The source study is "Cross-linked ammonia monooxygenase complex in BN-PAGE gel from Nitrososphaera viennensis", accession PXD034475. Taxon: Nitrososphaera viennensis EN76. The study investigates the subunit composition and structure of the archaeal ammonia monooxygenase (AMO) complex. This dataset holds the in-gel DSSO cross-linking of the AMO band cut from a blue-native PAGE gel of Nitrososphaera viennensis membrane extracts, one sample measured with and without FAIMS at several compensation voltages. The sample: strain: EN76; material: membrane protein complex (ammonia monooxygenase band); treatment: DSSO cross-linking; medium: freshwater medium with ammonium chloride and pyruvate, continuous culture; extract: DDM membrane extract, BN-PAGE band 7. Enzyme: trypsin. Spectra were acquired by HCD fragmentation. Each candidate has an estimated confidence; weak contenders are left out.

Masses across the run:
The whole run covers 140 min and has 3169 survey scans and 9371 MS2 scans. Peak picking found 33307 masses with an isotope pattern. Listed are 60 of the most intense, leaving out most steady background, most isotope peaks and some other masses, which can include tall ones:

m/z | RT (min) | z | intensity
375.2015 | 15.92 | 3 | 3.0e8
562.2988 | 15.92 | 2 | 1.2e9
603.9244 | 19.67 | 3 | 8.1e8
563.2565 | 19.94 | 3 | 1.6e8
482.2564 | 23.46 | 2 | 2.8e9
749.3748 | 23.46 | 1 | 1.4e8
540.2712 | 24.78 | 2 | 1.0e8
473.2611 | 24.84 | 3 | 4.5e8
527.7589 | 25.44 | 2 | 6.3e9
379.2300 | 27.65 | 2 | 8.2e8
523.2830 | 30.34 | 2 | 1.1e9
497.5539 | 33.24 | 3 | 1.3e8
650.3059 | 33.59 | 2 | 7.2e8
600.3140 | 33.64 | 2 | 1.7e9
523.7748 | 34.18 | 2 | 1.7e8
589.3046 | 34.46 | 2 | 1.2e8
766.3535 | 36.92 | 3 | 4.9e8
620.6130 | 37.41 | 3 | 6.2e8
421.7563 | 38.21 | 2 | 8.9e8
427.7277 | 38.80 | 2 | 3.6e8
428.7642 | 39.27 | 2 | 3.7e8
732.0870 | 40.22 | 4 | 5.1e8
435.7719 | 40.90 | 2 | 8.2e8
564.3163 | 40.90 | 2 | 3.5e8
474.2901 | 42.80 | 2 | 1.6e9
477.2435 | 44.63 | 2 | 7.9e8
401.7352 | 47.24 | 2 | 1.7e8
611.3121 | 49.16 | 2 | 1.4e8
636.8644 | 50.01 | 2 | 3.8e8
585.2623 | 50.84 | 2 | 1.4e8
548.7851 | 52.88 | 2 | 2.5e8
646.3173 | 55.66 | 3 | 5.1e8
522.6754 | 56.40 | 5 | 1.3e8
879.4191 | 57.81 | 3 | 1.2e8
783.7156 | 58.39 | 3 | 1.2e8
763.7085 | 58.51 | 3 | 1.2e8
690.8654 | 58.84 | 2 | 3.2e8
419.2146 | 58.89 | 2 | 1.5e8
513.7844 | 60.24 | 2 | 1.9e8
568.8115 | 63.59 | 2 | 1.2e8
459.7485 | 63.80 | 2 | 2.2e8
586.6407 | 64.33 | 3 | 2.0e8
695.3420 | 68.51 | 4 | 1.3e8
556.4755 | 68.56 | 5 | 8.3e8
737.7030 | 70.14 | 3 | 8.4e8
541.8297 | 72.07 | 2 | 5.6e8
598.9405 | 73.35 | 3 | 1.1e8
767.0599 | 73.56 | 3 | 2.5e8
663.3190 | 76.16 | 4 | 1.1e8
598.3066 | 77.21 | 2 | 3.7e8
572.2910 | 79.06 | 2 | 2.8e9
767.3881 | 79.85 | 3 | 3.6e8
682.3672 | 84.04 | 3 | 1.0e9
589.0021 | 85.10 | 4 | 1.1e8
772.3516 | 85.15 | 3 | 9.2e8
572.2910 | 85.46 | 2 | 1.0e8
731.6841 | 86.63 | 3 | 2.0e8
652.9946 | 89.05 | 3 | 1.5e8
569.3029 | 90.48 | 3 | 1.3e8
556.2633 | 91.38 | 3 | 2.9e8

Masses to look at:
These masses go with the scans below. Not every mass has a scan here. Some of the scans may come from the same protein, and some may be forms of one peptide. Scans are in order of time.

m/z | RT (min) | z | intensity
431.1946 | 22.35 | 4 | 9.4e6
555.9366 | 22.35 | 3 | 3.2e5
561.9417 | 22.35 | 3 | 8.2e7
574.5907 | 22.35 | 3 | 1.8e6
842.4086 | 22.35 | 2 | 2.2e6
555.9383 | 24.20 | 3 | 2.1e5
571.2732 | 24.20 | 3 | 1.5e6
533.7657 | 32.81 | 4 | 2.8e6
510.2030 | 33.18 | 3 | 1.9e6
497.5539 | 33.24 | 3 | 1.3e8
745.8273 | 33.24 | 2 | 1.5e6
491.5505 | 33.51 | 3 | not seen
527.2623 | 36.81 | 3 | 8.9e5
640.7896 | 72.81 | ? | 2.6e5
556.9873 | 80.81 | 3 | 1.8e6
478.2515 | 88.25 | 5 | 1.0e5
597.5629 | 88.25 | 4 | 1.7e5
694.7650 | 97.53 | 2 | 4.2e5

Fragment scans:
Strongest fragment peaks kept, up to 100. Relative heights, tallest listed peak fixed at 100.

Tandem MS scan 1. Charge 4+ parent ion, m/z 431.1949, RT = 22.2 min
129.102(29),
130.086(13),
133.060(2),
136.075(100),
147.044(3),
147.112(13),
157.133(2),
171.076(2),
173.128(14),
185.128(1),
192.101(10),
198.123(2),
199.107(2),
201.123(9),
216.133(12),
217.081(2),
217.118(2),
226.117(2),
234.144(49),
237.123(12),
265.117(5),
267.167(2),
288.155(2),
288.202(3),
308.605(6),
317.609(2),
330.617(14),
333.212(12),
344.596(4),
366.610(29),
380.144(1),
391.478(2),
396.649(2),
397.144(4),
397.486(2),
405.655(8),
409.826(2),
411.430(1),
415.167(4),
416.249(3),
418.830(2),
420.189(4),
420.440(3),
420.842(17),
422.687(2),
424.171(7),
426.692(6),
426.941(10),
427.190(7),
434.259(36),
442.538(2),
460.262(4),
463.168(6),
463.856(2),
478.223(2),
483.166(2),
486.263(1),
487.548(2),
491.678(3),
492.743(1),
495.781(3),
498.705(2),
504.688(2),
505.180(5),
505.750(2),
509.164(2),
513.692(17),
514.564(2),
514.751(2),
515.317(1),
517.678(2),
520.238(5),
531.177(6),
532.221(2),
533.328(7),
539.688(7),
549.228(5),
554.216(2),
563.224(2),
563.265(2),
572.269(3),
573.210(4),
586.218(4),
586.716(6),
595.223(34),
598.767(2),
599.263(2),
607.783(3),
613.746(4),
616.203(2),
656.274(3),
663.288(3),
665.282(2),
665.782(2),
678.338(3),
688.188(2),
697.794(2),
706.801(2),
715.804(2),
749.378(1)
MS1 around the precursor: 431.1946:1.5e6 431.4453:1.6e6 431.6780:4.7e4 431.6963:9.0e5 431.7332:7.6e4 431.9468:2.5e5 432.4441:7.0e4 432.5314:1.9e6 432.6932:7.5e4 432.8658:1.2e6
Proposed sequence: YTDQADASGNKVTVSK with a calcium ion in place of two protons (+37.947 Da); the site is not settled
Assignment confidence: strong, 90%
Protein: Uncharacterized protein (NVIE_016740, A0A060HS03)
Fragment assignments: 147.11: y1 +K, 234.14: y2 +S, 333.21: y3 +V, 434.26: y4 +T, 533.33: y5 +V, 267.17: y5++, 460.26: y9++, 495.78: y10++ +A, 572.27: y11++ +D(+37.95), 607.78: y12++ +A, 520.24: y15+++ +TDQ, 265.12: b2 +YT, 380.14: b3 +D, 595.22: b11++, 129.10: y1-H2O, 130.09: y1-NH3, 216.13: y2-H2O, 217.12: y2-NH3, 416.25: y4-H2O, 515.32: y5-H2O, 563.27: y11-H2O++, 586.22: b11-H2O++, 237.12: a2, 426.69: parent-H2O++++, 426.94: parent-NH3++++, 173.13: internal VT-CO, 201.12: internal VT, 217.08: internal TD, 288.16: internal TVS, 136.08: Imm-Y, 427.19: parent-NH3++++ M+1, 586.72: b11-H2O++ M+1

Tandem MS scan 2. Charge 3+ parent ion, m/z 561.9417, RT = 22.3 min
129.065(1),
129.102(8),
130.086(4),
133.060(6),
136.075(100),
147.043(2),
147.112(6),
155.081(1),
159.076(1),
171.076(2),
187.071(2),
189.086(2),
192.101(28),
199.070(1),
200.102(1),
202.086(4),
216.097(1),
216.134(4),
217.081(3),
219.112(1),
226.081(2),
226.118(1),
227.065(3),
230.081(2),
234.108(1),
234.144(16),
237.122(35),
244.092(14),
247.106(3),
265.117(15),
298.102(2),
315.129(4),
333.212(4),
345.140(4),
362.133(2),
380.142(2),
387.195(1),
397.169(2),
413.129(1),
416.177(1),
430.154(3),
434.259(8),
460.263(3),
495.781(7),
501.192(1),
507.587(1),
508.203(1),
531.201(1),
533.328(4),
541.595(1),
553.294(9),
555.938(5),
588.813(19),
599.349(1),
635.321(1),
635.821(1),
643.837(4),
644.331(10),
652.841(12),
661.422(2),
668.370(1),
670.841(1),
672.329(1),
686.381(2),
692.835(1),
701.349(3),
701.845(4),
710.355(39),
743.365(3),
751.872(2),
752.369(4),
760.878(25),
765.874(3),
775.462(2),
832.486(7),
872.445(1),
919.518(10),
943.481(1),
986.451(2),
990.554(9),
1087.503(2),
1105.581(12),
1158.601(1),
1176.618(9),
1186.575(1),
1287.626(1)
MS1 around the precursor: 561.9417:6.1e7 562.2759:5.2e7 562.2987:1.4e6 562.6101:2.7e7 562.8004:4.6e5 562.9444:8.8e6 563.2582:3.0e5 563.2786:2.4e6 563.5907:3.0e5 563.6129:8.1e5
Compared with scan 1, the neutral mass is about 37.95 Da lighter. The peaks in common include scan 1's b3, y1, y2, y3, y4, y5, y9++ and y10++. Moved by the same mass, divided by the ion's charge: that scan's y11++ to 553.29, y12++ to 588.81, y15+++ to 507.59.
Proposed sequence: YTDQADASGNKVTVSK
Assignment confidence: very strong, 99%
Protein: Uncharacterized protein (NVIE_016740, A0A060HS03)
Fragment assignments: 147.11: y1 +K, 234.14: y2 +S, 333.21: y3 +V, 434.26: y4 +T, 533.33: y5 +V, 661.42: y6 +K, 775.46: y7 +N, 832.49: y8 +G, 919.52: y9 +S, 460.26: y9++, 990.55: y10 +A, 495.78: y10++, 1105.58: y11 +D, 553.29: y11++, 1176.62: y12 +A, 588.81: y12++, 652.84: y13++ +Q, 710.36: y14++ +D, 760.88: y15++ +T, 507.59: y15+++, 265.12: b2 +YT, 380.14: b3 +D, 508.20: b4 +Q, 129.10: y1-H2O, 130.09: y1-NH3, 216.13: y2-H2O, 1158.60: y12-H2O, 643.84: y13-H2O++, 644.33: y13-NH3++, 701.35: y14-H2O++, 701.85: y14-NH3++, 751.87: y15-H2O++, 752.37: y15-NH3++, 247.11: b2-H2O, 362.13: b3-H2O, 237.12: a2, 555.94: parent-H2O+++, 159.08: internal AS, 187.07: internal AD, 189.09: internal TD-CO, 199.07: internal TD-H2O, 200.10: internal QA, 216.10: internal ASG, 217.08: internal TD, 244.09: internal DQ, 315.13: internal DQA, 345.14: internal TDQ, 387.20: internal SGNK, 416.18: internal TDQA, 430.15: internal DQAD, 136.08: Imm-Y

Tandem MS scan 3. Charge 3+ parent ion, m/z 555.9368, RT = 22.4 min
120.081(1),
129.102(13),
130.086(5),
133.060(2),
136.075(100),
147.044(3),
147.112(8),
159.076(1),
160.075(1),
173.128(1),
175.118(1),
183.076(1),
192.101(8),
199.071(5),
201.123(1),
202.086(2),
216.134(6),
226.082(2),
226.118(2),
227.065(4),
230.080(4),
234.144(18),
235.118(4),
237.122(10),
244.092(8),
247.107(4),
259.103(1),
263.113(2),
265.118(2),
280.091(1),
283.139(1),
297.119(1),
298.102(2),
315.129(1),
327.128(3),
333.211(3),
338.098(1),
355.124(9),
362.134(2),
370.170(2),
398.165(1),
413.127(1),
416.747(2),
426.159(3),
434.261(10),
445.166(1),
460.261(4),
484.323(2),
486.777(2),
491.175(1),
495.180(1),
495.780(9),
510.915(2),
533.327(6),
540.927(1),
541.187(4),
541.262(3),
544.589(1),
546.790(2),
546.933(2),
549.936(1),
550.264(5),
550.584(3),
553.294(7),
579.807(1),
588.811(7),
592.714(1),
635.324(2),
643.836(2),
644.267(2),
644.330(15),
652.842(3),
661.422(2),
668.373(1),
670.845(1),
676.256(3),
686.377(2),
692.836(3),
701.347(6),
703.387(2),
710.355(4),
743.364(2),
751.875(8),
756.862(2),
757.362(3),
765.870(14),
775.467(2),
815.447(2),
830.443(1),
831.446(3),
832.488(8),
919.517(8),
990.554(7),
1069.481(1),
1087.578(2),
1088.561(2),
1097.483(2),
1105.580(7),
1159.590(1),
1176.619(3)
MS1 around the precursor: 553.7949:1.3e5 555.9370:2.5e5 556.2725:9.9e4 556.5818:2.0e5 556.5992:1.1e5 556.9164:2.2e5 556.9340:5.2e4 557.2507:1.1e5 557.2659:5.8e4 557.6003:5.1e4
Relative to scan 2, the neutral mass is about 18.01 Da lighter. Shared peaks include that scan's y10, y10++, y11, y11++, y12, y12++, y13++ and y14++. Shifted by that mass, divided by the ion's charge: scan 2's b2 to 247.11, b3 to 362.13, y15++ to 751.88.
Proposed sequence: YT(-18.01)DQADASGNKVTVSK
Assignment confidence: weak, 55%
Close rivals: YTD(-18.01)QADASGNKVTVSK (very weak, 35%)
Protein: Uncharacterized protein (NVIE_016740, A0A060HS03)
Fragment assignments for the leading candidate: 147.11: y1 +K, 234.14: y2 +S, 333.21: y3 +V, 434.26: y4 +T, 533.33: y5 +V, 661.42: y6 +K, 775.47: y7 +N, 832.49: y8 +G, 416.75: y8++, 919.52: y9 +S, 460.26: y9++, 990.55: y10 +A, 495.78: y10++, 1105.58: y11 +D, 553.29: y11++, 1176.62: y12 +A, 588.81: y12++, 652.84: y13++ +Q, 710.36: y14++ +D, 751.88: y15++ +T(-18.01), 247.11: b2 +YT(-18.01), 362.13: b3 +D, 676.26: b6 +QAD, 129.10: y1-H2O, 130.09: y1-NH3, 216.13: y2-H2O, 486.78: y10-H2O++, 1087.58: y11-H2O, 1088.56: y11-NH3, 1159.59: y12-NH3, 579.81: y12-H2O++, 643.84: y13-H2O++, 644.33: y13-NH3++, 701.35: y14-H2O++, 743.36: y15-NH3++, 549.94: parent-H2O+++, 550.26: parent-NH3+++, 159.08: internal AS, 173.13: internal VT-CO, 199.07: internal T(-18.01)D, 201.12: internal VT, 244.09: internal DQ, 259.10: internal SGN, 315.13: internal DQA, 327.13: internal T(-18.01)DQ, 398.17: internal T(-18.01)DQA, 136.08: Imm-Y

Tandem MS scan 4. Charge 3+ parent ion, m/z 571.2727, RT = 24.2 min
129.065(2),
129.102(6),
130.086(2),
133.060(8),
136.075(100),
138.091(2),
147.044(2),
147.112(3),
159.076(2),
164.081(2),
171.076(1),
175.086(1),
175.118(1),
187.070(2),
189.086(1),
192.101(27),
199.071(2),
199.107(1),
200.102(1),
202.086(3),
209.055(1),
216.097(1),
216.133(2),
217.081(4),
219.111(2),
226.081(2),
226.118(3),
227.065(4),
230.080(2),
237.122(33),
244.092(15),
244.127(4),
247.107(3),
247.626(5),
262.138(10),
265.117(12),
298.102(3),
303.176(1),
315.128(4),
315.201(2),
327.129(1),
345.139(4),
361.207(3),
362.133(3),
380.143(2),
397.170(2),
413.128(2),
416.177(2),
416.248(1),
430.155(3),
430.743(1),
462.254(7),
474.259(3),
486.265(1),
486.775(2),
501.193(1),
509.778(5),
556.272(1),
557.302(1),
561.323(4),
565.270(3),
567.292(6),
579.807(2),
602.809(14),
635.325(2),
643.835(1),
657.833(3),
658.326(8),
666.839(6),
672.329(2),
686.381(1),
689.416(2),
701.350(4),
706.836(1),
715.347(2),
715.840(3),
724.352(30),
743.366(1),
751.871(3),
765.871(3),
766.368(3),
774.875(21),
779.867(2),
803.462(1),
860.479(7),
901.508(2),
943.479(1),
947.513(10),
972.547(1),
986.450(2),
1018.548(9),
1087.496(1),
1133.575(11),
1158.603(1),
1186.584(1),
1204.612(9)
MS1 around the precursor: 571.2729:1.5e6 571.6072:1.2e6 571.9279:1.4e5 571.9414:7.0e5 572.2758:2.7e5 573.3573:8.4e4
Relative to scan 2, this peptide measures about 27.99 Da heavier. The peaks in common include that scan's b2, b3 and y1. Shifted by that mass: scan 2's y2 to 262.14, y3 to 361.21, y4 to 462.25, y5 to 561.32, y6 to 689.42.
Proposed sequence: YTDQADASGNKVTVS(+27.99)K
Assignment confidence: strong, 90%
Protein: Uncharacterized protein (NVIE_016740, A0A060HS03)
Fragment assignments: 147.11: y1 +K, 262.14: y2 +S(+27.99), 361.21: y3 +V, 462.25: y4 +T, 561.32: y5 +V, 689.42: y6 +K, 803.46: y7 +N, 860.48: y8 +G, 430.74: y8++, 947.51: y9 +S, 474.26: y9++, 1018.55: y10 +A, 509.78: y10++, 1133.58: y11 +D, 567.29: y11++, 1204.61: y12 +A, 602.81: y12++, 666.84: y13++ +Q, 724.35: y14++ +D, 774.88: y15++ +T, 265.12: b2 +YT, 380.14: b3 +D, 129.10: y1-H2O, 130.09: y1-NH3, 244.13: y2-H2O, 657.83: y13-H2O++, 658.33: y13-NH3++, 715.35: y14-H2O++, 715.84: y14-NH3++, 765.87: y15-H2O++, 766.37: y15-NH3++, 247.11: b2-H2O, 362.13: b3-H2O, 237.12: a2, 565.27: parent-H2O+++, 159.08: internal AS, 187.07: internal AD, 189.09: internal TD-CO, 199.07: internal TD-H2O, 200.10: internal QA, 216.10: internal ASG, 217.08: internal TD, 244.09: internal DQ, 315.13: internal DQA, 327.13: internal TDQ-H2O, 345.14: internal TDQ, 416.18: internal TDQA, 430.16: internal DQAD, 136.08: Imm-Y

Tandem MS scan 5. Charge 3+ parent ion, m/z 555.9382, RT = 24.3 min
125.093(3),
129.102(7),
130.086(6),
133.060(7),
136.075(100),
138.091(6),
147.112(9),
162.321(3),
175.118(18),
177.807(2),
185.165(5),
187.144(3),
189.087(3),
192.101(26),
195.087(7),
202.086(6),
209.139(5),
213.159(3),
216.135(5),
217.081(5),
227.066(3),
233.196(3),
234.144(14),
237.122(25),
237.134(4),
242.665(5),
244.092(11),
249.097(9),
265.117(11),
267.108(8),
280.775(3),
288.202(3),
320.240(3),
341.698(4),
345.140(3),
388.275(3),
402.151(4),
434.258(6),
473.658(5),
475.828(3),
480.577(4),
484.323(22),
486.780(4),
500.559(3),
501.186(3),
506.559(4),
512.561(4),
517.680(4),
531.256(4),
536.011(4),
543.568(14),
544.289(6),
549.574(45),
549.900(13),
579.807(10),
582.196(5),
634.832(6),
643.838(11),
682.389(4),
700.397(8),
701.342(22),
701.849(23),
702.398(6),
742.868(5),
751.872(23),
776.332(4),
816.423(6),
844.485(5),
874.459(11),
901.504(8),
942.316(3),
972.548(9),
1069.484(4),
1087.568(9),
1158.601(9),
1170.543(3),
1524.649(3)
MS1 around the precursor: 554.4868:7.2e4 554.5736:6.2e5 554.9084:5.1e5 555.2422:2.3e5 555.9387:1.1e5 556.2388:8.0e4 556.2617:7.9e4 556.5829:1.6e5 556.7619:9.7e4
Compared with scan 2, this peptide measures about 18.01 Da lighter. Shared peaks include scan 2's b2, y1, y2 and y4. Moved by the same mass, divided by the ion's charge: scan 2's y9 to 901.50, y10 to 972.55, y10++ to 486.78, y11 to 1087.57, y11++ to 544.29.
Proposed sequence: YTDQADAS(-18.01)GNKVTVSK
Assignment confidence: moderate, 80%
Close rivals: something unlisted (very weak, 20%)
Protein: Uncharacterized protein (NVIE_016740, A0A060HS03), if the peptide is right
Fragment assignments: 147.11: y1 +K, 234.14: y2 +S, 434.26: y4 +TV, 901.50: y9, 972.55: y10 +A, 486.78: y10++, 1087.57: y11 +D, 544.29: y11++, 1158.60: y12 +A, 579.81: y12++, 643.84: y13++ +Q, 701.34: y14++ +D, 751.87: y15++ +T, 265.12: b2 +YT, 129.10: y1-H2O, 130.09: y1-NH3, 216.14: y2-H2O, 634.83: y13-H2O++, 742.87: y15-H2O++, 237.12: a2, 189.09: internal TD-CO, 217.08: internal TD, 244.09: internal DQ, 345.14: internal TDQ, 136.08: Imm-Y, 701.85: y14++ M+1

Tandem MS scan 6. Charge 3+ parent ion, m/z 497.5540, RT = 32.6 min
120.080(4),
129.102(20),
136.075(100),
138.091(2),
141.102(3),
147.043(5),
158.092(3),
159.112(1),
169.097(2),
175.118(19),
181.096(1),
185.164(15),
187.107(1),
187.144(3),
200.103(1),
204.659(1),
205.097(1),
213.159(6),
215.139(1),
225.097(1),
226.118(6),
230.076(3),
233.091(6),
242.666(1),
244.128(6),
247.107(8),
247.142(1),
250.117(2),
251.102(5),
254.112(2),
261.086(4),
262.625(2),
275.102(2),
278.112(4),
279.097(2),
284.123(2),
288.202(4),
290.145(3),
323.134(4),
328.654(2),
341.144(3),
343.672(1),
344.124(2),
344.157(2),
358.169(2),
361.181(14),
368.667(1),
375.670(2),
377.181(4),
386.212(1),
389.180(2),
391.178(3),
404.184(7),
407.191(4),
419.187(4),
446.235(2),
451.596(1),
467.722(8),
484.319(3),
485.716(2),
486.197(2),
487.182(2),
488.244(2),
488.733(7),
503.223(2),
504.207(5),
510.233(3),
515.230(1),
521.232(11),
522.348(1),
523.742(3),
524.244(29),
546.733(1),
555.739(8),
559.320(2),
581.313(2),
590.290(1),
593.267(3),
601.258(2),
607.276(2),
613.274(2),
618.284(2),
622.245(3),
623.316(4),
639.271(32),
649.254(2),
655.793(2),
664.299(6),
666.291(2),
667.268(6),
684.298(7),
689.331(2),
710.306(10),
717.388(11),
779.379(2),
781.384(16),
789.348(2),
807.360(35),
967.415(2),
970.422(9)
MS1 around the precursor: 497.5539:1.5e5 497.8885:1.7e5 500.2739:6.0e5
Proposed sequence: YNDKYPADYADR
Assignment confidence: very strong, 99%
Protein: Uncharacterized protein (NVIE_016740, A0A060HS03)
Fragment assignments: 175.12: y1 +R, 290.15: y2 +D, 361.18: y3 +A, 181.10: y3++, 524.24: y4 +Y, 262.63: y4++, 639.27: y5 +D, 710.31: y6 +A, 807.36: y7 +P, 404.18: y7++, 970.42: y8 +Y, 485.72: y8++, 607.28: y10++ +DK, 664.30: y11++ +N, 278.11: b2 +YN, 521.23: b4 +DK, 684.30: b5 +Y, 391.18: b6++ +P, 967.42: b8 +AD, 601.26: b10++ +YA, 158.09: y1-NH3, 344.16: y3-NH3, 254.11: y4-NH3++, 622.25: y5-NH3, 789.35: y7-H2O, 261.09: b2-NH3, 503.22: b4-H2O, 504.21: b4-NH3, 666.29: b5-H2O, 667.27: b5-NH3, 250.12: a2, 141.10: internal PA-CO, 169.10: internal PA, 230.08: internal ND, 244.13: internal DK, 251.10: internal DY-CO, 279.10: internal DY, 284.12: internal PAD, 358.17: internal NDK, 407.19: internal DKY, 136.08: Imm-Y

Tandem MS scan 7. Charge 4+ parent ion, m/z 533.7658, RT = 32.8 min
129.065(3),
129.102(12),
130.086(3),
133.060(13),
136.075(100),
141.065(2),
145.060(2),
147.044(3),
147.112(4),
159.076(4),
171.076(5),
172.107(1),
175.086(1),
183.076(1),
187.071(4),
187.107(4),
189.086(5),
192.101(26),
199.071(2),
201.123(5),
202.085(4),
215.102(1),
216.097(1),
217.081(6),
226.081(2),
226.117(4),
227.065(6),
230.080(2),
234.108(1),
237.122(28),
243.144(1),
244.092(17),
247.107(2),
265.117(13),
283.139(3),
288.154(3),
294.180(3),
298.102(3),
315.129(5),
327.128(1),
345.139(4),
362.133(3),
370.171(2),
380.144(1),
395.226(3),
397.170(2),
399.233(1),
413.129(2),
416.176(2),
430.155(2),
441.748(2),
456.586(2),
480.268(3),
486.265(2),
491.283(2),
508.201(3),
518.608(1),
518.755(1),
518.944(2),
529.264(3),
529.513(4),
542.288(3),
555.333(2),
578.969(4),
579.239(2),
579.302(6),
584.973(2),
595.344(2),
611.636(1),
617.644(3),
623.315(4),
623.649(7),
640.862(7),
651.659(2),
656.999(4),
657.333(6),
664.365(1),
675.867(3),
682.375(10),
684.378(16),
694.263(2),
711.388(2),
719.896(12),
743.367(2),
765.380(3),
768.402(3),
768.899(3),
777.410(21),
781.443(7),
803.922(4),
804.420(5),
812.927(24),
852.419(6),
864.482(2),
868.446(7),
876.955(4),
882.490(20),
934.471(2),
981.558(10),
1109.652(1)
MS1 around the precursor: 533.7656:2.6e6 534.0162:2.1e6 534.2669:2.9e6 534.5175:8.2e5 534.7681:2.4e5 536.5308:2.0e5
Compared with scan 2, this peptide measures about 448.23 Da heavier. The peaks in common include scan 2's b2, b3, b4 and y1. Moved by the same mass: scan 2's y2 to 682.38 (y5 here), y3 to 781.44 (y6 here), y4 to 882.49 (y7 here), y5 to 981.56 (y8 here), y6 to 1109.65 (y9 here).
Proposed sequence: YTDQADASGNKVTVSK(+72.02)TFK
Assignment confidence: moderate, 70%
Close rivals: something unlisted (very weak, 30%)
Protein: Uncharacterized protein (NVIE_016740, A0A060HS03), if the peptide is right
Fragment assignments: 147.11: y1 +K, 294.18: y2 +F, 395.23: y3 +T, 595.34: y4 +K(+72.02), 682.38: y5 +S, 781.44: y6 +V, 882.49: y7 +T, 441.75: y7++, 981.56: y8 +V, 491.28: y8++, 1109.65: y9 +K, 555.33: y9++, 640.86: y11++ +GN, 684.38: y12++ +S, 456.59: y12+++, 719.90: y13++ +A, 480.27: y13+++, 777.41: y14++ +D, 518.61: y14+++, 812.93: y15++ +A, 542.29: y15+++, 876.96: y16++ +Q, 584.97: y16+++, 934.47: y17++ +D, 623.32: y17+++, 657.00: y18+++ +T, 265.12: b2 +YT, 380.14: b3 +D, 508.20: b4 +Q, 579.24: b5 +A, 694.26: b6 +D, 129.10: y1-H2O, 130.09: y1-NH3, 664.37: y5-H2O, 864.48: y7-H2O, 675.87: y12-NH3++, 711.39: y13-NH3++, 768.40: y14-H2O++, 768.90: y14-NH3++, 803.92: y15-H2O++, 804.42: y15-NH3++, 868.45: y16-NH3++, 247.11: b2-H2O, 362.13: b3-H2O, 237.12: a2, 529.26: parent-H2O++++, 529.51: parent-NH3++++, 141.07: internal AS-H2O, 145.06: internal SG, 159.08: internal AS, 187.07: internal AD, 187.11: internal VS, 189.09: internal TD-CO, 199.07: internal TD-H2O, 201.12: internal VT, 216.10: internal ASG, 217.08: internal TD, 243.14: internal NK, 244.09: internal DQ, 288.15: internal SK(+72.02), 315.13: internal DQA, 327.13: internal TDQ-H2O, 345.14: internal TDQ, 399.23: internal GNKV, 416.18: internal TDQA, 430.16: internal DQAD, 136.08: Imm-Y, 518.94: y14+++ M+1, 623.65: y17+++ M+1, 657.33: y18+++ M+1

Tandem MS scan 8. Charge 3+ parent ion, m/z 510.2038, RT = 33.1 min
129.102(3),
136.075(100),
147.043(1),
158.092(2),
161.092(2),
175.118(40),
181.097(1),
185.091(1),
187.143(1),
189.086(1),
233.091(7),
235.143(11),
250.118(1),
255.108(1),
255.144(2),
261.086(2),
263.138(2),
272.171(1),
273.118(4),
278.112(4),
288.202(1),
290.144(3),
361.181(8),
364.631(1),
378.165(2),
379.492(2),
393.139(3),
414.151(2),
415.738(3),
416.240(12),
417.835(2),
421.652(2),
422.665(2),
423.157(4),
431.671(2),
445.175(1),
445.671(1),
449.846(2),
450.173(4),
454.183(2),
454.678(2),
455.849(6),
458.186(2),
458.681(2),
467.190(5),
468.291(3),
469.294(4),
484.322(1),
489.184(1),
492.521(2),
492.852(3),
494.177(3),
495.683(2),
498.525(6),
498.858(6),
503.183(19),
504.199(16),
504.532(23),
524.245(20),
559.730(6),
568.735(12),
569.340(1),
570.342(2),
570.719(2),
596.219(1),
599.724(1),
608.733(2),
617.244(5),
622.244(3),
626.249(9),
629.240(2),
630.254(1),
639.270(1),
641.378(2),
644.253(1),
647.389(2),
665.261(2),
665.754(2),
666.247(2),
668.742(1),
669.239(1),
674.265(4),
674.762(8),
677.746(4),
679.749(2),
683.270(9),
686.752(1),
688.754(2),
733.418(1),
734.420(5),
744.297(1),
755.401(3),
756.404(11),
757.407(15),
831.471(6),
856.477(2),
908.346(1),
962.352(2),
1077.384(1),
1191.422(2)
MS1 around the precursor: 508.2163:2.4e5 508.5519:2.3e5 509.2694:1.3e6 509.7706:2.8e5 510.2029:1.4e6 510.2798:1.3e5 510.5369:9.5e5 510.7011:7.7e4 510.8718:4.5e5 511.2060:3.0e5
Proposed sequence: none found

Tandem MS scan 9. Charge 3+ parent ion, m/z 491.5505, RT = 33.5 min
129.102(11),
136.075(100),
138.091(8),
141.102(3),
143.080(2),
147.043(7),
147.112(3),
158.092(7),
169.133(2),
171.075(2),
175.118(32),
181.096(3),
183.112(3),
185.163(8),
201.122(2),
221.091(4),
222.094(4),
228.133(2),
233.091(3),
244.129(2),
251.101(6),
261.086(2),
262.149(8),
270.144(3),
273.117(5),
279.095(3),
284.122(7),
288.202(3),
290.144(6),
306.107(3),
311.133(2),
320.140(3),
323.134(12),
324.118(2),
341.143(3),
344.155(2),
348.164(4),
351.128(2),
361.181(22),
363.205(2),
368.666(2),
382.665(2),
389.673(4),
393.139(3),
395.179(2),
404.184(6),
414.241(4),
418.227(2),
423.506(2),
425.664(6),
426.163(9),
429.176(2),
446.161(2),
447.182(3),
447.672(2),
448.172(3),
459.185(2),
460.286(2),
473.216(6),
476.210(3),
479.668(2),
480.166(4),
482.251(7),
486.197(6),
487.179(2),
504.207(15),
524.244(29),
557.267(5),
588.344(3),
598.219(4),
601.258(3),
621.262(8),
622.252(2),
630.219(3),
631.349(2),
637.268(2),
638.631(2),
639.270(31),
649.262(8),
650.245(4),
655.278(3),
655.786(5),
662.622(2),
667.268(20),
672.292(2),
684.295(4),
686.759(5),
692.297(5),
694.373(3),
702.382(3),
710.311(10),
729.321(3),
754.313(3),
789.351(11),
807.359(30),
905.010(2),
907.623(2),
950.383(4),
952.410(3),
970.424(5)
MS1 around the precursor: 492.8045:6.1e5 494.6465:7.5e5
Proposed sequence: unidentified

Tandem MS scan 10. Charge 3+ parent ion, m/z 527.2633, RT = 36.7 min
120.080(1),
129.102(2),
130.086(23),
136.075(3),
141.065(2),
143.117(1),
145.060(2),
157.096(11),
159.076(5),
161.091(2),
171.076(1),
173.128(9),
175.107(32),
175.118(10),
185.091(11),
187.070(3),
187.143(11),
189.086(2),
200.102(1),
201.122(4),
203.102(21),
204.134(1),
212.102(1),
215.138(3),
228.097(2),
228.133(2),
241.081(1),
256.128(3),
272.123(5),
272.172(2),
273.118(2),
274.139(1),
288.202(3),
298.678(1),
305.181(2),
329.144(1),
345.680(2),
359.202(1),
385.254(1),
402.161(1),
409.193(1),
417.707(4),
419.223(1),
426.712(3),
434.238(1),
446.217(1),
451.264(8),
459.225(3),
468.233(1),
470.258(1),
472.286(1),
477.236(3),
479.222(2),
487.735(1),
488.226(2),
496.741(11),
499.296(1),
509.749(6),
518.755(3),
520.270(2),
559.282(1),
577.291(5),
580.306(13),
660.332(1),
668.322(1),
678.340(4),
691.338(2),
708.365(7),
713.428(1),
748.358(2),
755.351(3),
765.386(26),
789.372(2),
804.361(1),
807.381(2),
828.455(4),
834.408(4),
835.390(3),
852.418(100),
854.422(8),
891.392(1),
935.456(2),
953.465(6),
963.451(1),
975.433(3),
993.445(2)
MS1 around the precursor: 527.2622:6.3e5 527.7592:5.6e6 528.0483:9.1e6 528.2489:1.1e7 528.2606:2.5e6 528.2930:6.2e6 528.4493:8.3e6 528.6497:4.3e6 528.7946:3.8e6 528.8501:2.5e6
Proposed sequence: TLTTAVGEETGTNTGK
Assignment confidence: strong, 90%
Protein: Uncharacterized protein (NVIE_016740, A0A060HS03)
Fragment assignments: 204.13: y2 +GK, 305.18: y3 +T, 419.22: y4 +N, 520.27: y5 +T, 577.29: y6 +G, 678.34: y7 +T, 807.38: y8 +E, 993.45: y10 +GE, 215.14: b2 +TL, 129.10: y1-H2O, 130.09: y1-NH3, 559.28: y6-H2O, 660.33: y7-H2O, 789.37: y8-H2O, 975.43: y10-H2O, 470.26: b5-H2O, 187.14: a2

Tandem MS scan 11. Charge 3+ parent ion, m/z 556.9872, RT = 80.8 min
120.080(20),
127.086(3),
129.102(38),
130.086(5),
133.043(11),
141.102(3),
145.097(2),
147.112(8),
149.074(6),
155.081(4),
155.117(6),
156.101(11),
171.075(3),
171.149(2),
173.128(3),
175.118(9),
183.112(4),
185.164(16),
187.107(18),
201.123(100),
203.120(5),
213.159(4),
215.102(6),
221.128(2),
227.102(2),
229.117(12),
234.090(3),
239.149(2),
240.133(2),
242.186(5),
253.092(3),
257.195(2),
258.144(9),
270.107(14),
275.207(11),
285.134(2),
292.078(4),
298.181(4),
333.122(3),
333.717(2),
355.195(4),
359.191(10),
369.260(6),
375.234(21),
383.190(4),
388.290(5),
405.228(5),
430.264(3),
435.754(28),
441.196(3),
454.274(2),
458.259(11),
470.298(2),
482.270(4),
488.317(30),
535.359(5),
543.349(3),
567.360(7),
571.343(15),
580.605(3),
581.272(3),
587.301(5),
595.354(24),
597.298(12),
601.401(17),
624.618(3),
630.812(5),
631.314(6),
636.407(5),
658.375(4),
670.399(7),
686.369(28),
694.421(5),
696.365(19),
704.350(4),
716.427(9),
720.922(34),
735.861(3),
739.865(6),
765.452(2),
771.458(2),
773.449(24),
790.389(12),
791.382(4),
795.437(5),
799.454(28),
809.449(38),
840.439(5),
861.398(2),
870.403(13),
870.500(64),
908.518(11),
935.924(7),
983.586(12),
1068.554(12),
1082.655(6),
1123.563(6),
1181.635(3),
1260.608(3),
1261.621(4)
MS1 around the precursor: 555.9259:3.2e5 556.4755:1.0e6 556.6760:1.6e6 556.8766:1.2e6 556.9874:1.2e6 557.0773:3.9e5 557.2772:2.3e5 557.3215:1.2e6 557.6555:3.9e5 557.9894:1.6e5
Proposed sequence: unknown

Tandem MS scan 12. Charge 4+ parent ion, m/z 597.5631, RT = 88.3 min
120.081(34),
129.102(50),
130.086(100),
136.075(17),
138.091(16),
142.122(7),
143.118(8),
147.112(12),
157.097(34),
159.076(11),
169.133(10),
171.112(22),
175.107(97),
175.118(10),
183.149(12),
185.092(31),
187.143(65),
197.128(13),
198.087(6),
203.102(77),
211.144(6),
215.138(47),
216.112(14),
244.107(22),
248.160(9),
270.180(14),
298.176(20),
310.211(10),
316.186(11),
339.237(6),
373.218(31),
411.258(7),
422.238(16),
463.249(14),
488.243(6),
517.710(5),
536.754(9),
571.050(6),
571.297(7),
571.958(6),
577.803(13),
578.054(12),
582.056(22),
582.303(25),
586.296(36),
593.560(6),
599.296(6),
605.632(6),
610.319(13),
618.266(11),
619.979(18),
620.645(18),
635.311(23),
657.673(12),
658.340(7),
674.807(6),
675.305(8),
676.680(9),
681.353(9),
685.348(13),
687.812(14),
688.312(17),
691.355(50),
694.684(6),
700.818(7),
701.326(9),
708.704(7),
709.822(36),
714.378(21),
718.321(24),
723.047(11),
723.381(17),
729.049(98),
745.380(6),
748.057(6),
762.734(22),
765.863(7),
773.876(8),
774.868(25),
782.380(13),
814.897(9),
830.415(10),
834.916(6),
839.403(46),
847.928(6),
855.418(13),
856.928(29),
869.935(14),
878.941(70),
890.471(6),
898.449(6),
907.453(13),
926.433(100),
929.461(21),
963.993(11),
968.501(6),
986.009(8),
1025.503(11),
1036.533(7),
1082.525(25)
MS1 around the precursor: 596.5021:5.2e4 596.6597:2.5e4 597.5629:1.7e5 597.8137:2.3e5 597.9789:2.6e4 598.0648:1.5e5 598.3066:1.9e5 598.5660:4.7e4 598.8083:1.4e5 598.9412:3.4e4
Proposed sequence: TTLTLTPLKPTDVLSSAFGGTTK and a calcium ion in place of two protons (+37.947 Da), position not fixed by the fragments
Assignment confidence: strong, 90%
Protein: Uncharacterized protein (NVIE_016740, A0A060HS03)
Fragment assignments: 147.11: y1 +K, 248.16: y2 +T, 175.11: y3++ +T, 463.25: y5 +GG, 610.32: y6 +F, 681.35: y7 +A, 855.42: y9 +SS, 968.50: y10 +L, 709.82: y14++, 773.88: y15++ +K, 830.42: y16++ +L, 878.94: y17++ +P, 586.30: y17+++, 929.46: y18++ +T, 619.98: y18+++, 986.01: y19++ +L, 657.67: y19+++, 1036.53: y20++ +T, 691.36: y20+++, 729.05: y21+++ +L, 762.73: y22+++ +T, 203.10: b2 +TT, 316.19: b3 +L, 129.10: y1-H2O, 130.09: y1-NH3, 700.82: y14-H2O++, 869.94: y17-H2O++, 185.09: b2-H2O, 298.18: b3-H2O, 159.08: internal SA, 183.15: internal PL-CO, 187.14: internal TL-CO, 197.13: internal TL-H2O, 211.14: internal PL, 215.14: internal TL, 339.24: internal PLK, 120.08: Imm-F, 701.33: y14-H2O++ M+1

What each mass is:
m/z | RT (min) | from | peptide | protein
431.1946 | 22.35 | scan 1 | YTDQADASGNKVTVSK, carrying a calcium ion in place of two protons (+37.947 Da) at an undetermined site | Uncharacterized protein (A0A060HS03)
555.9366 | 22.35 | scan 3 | YT(-18.01)DQADASGNKVTVSK (site uncertain) | Uncharacterized protein (A0A060HS03)
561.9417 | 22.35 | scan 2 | YTDQADASGNKVTVSK | Uncharacterized protein (A0A060HS03)
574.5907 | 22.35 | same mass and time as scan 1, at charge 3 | YTDQADASGNKVTVSK + a calcium ion in place of two protons (+37.947 Da) (site open) | Uncharacterized protein (A0A060HS03)
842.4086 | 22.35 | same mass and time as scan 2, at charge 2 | YTDQADASGNKVTVSK | Uncharacterized protein (A0A060HS03)
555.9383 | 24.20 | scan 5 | YTDQADAS(-18.01)GNKVTVSK (uncertain) | Uncharacterized protein (A0A060HS03), if the peptide is right
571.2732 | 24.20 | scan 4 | YTDQADASGNKVTVS(+27.99)K | Uncharacterized protein (A0A060HS03)
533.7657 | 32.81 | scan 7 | YTDQADASGNKVTVSK(+72.02)TFK (uncertain) | Uncharacterized protein (A0A060HS03), if the peptide is right
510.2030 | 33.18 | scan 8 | unassigned | -
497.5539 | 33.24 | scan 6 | YNDKYPADYADR | Uncharacterized protein (A0A060HS03)
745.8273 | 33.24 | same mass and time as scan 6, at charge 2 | YNDKYPADYADR | Uncharacterized protein (A0A060HS03)
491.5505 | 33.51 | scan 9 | unassigned | -
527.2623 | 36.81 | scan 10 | TLTTAVGEETGTNTGK | Uncharacterized protein (A0A060HS03)
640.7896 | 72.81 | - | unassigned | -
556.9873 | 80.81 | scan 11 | unassigned | -
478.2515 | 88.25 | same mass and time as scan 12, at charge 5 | TTLTLTPLKPTDVLSSAFGGTTK and a calcium ion in place of two protons (+37.947 Da), position not fixed by the fragments | Uncharacterized protein (A0A060HS03)
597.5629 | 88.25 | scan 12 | TTLTLTPLKPTDVLSSAFGGTTK, carrying a calcium ion in place of two protons (+37.947 Da) at an undetermined site | Uncharacterized protein (A0A060HS03)
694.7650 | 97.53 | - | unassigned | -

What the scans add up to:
- Scans 1, 2, 3, 4, 6, 10 and 12: 4 peptides of Uncharacterized protein (NVIE_016740, A0A060HS03). These scans cover residues 886-901, 904-926, 942-957 and 1054-1065 of its 1202 residues. Scans 5 and 7 may belong here too.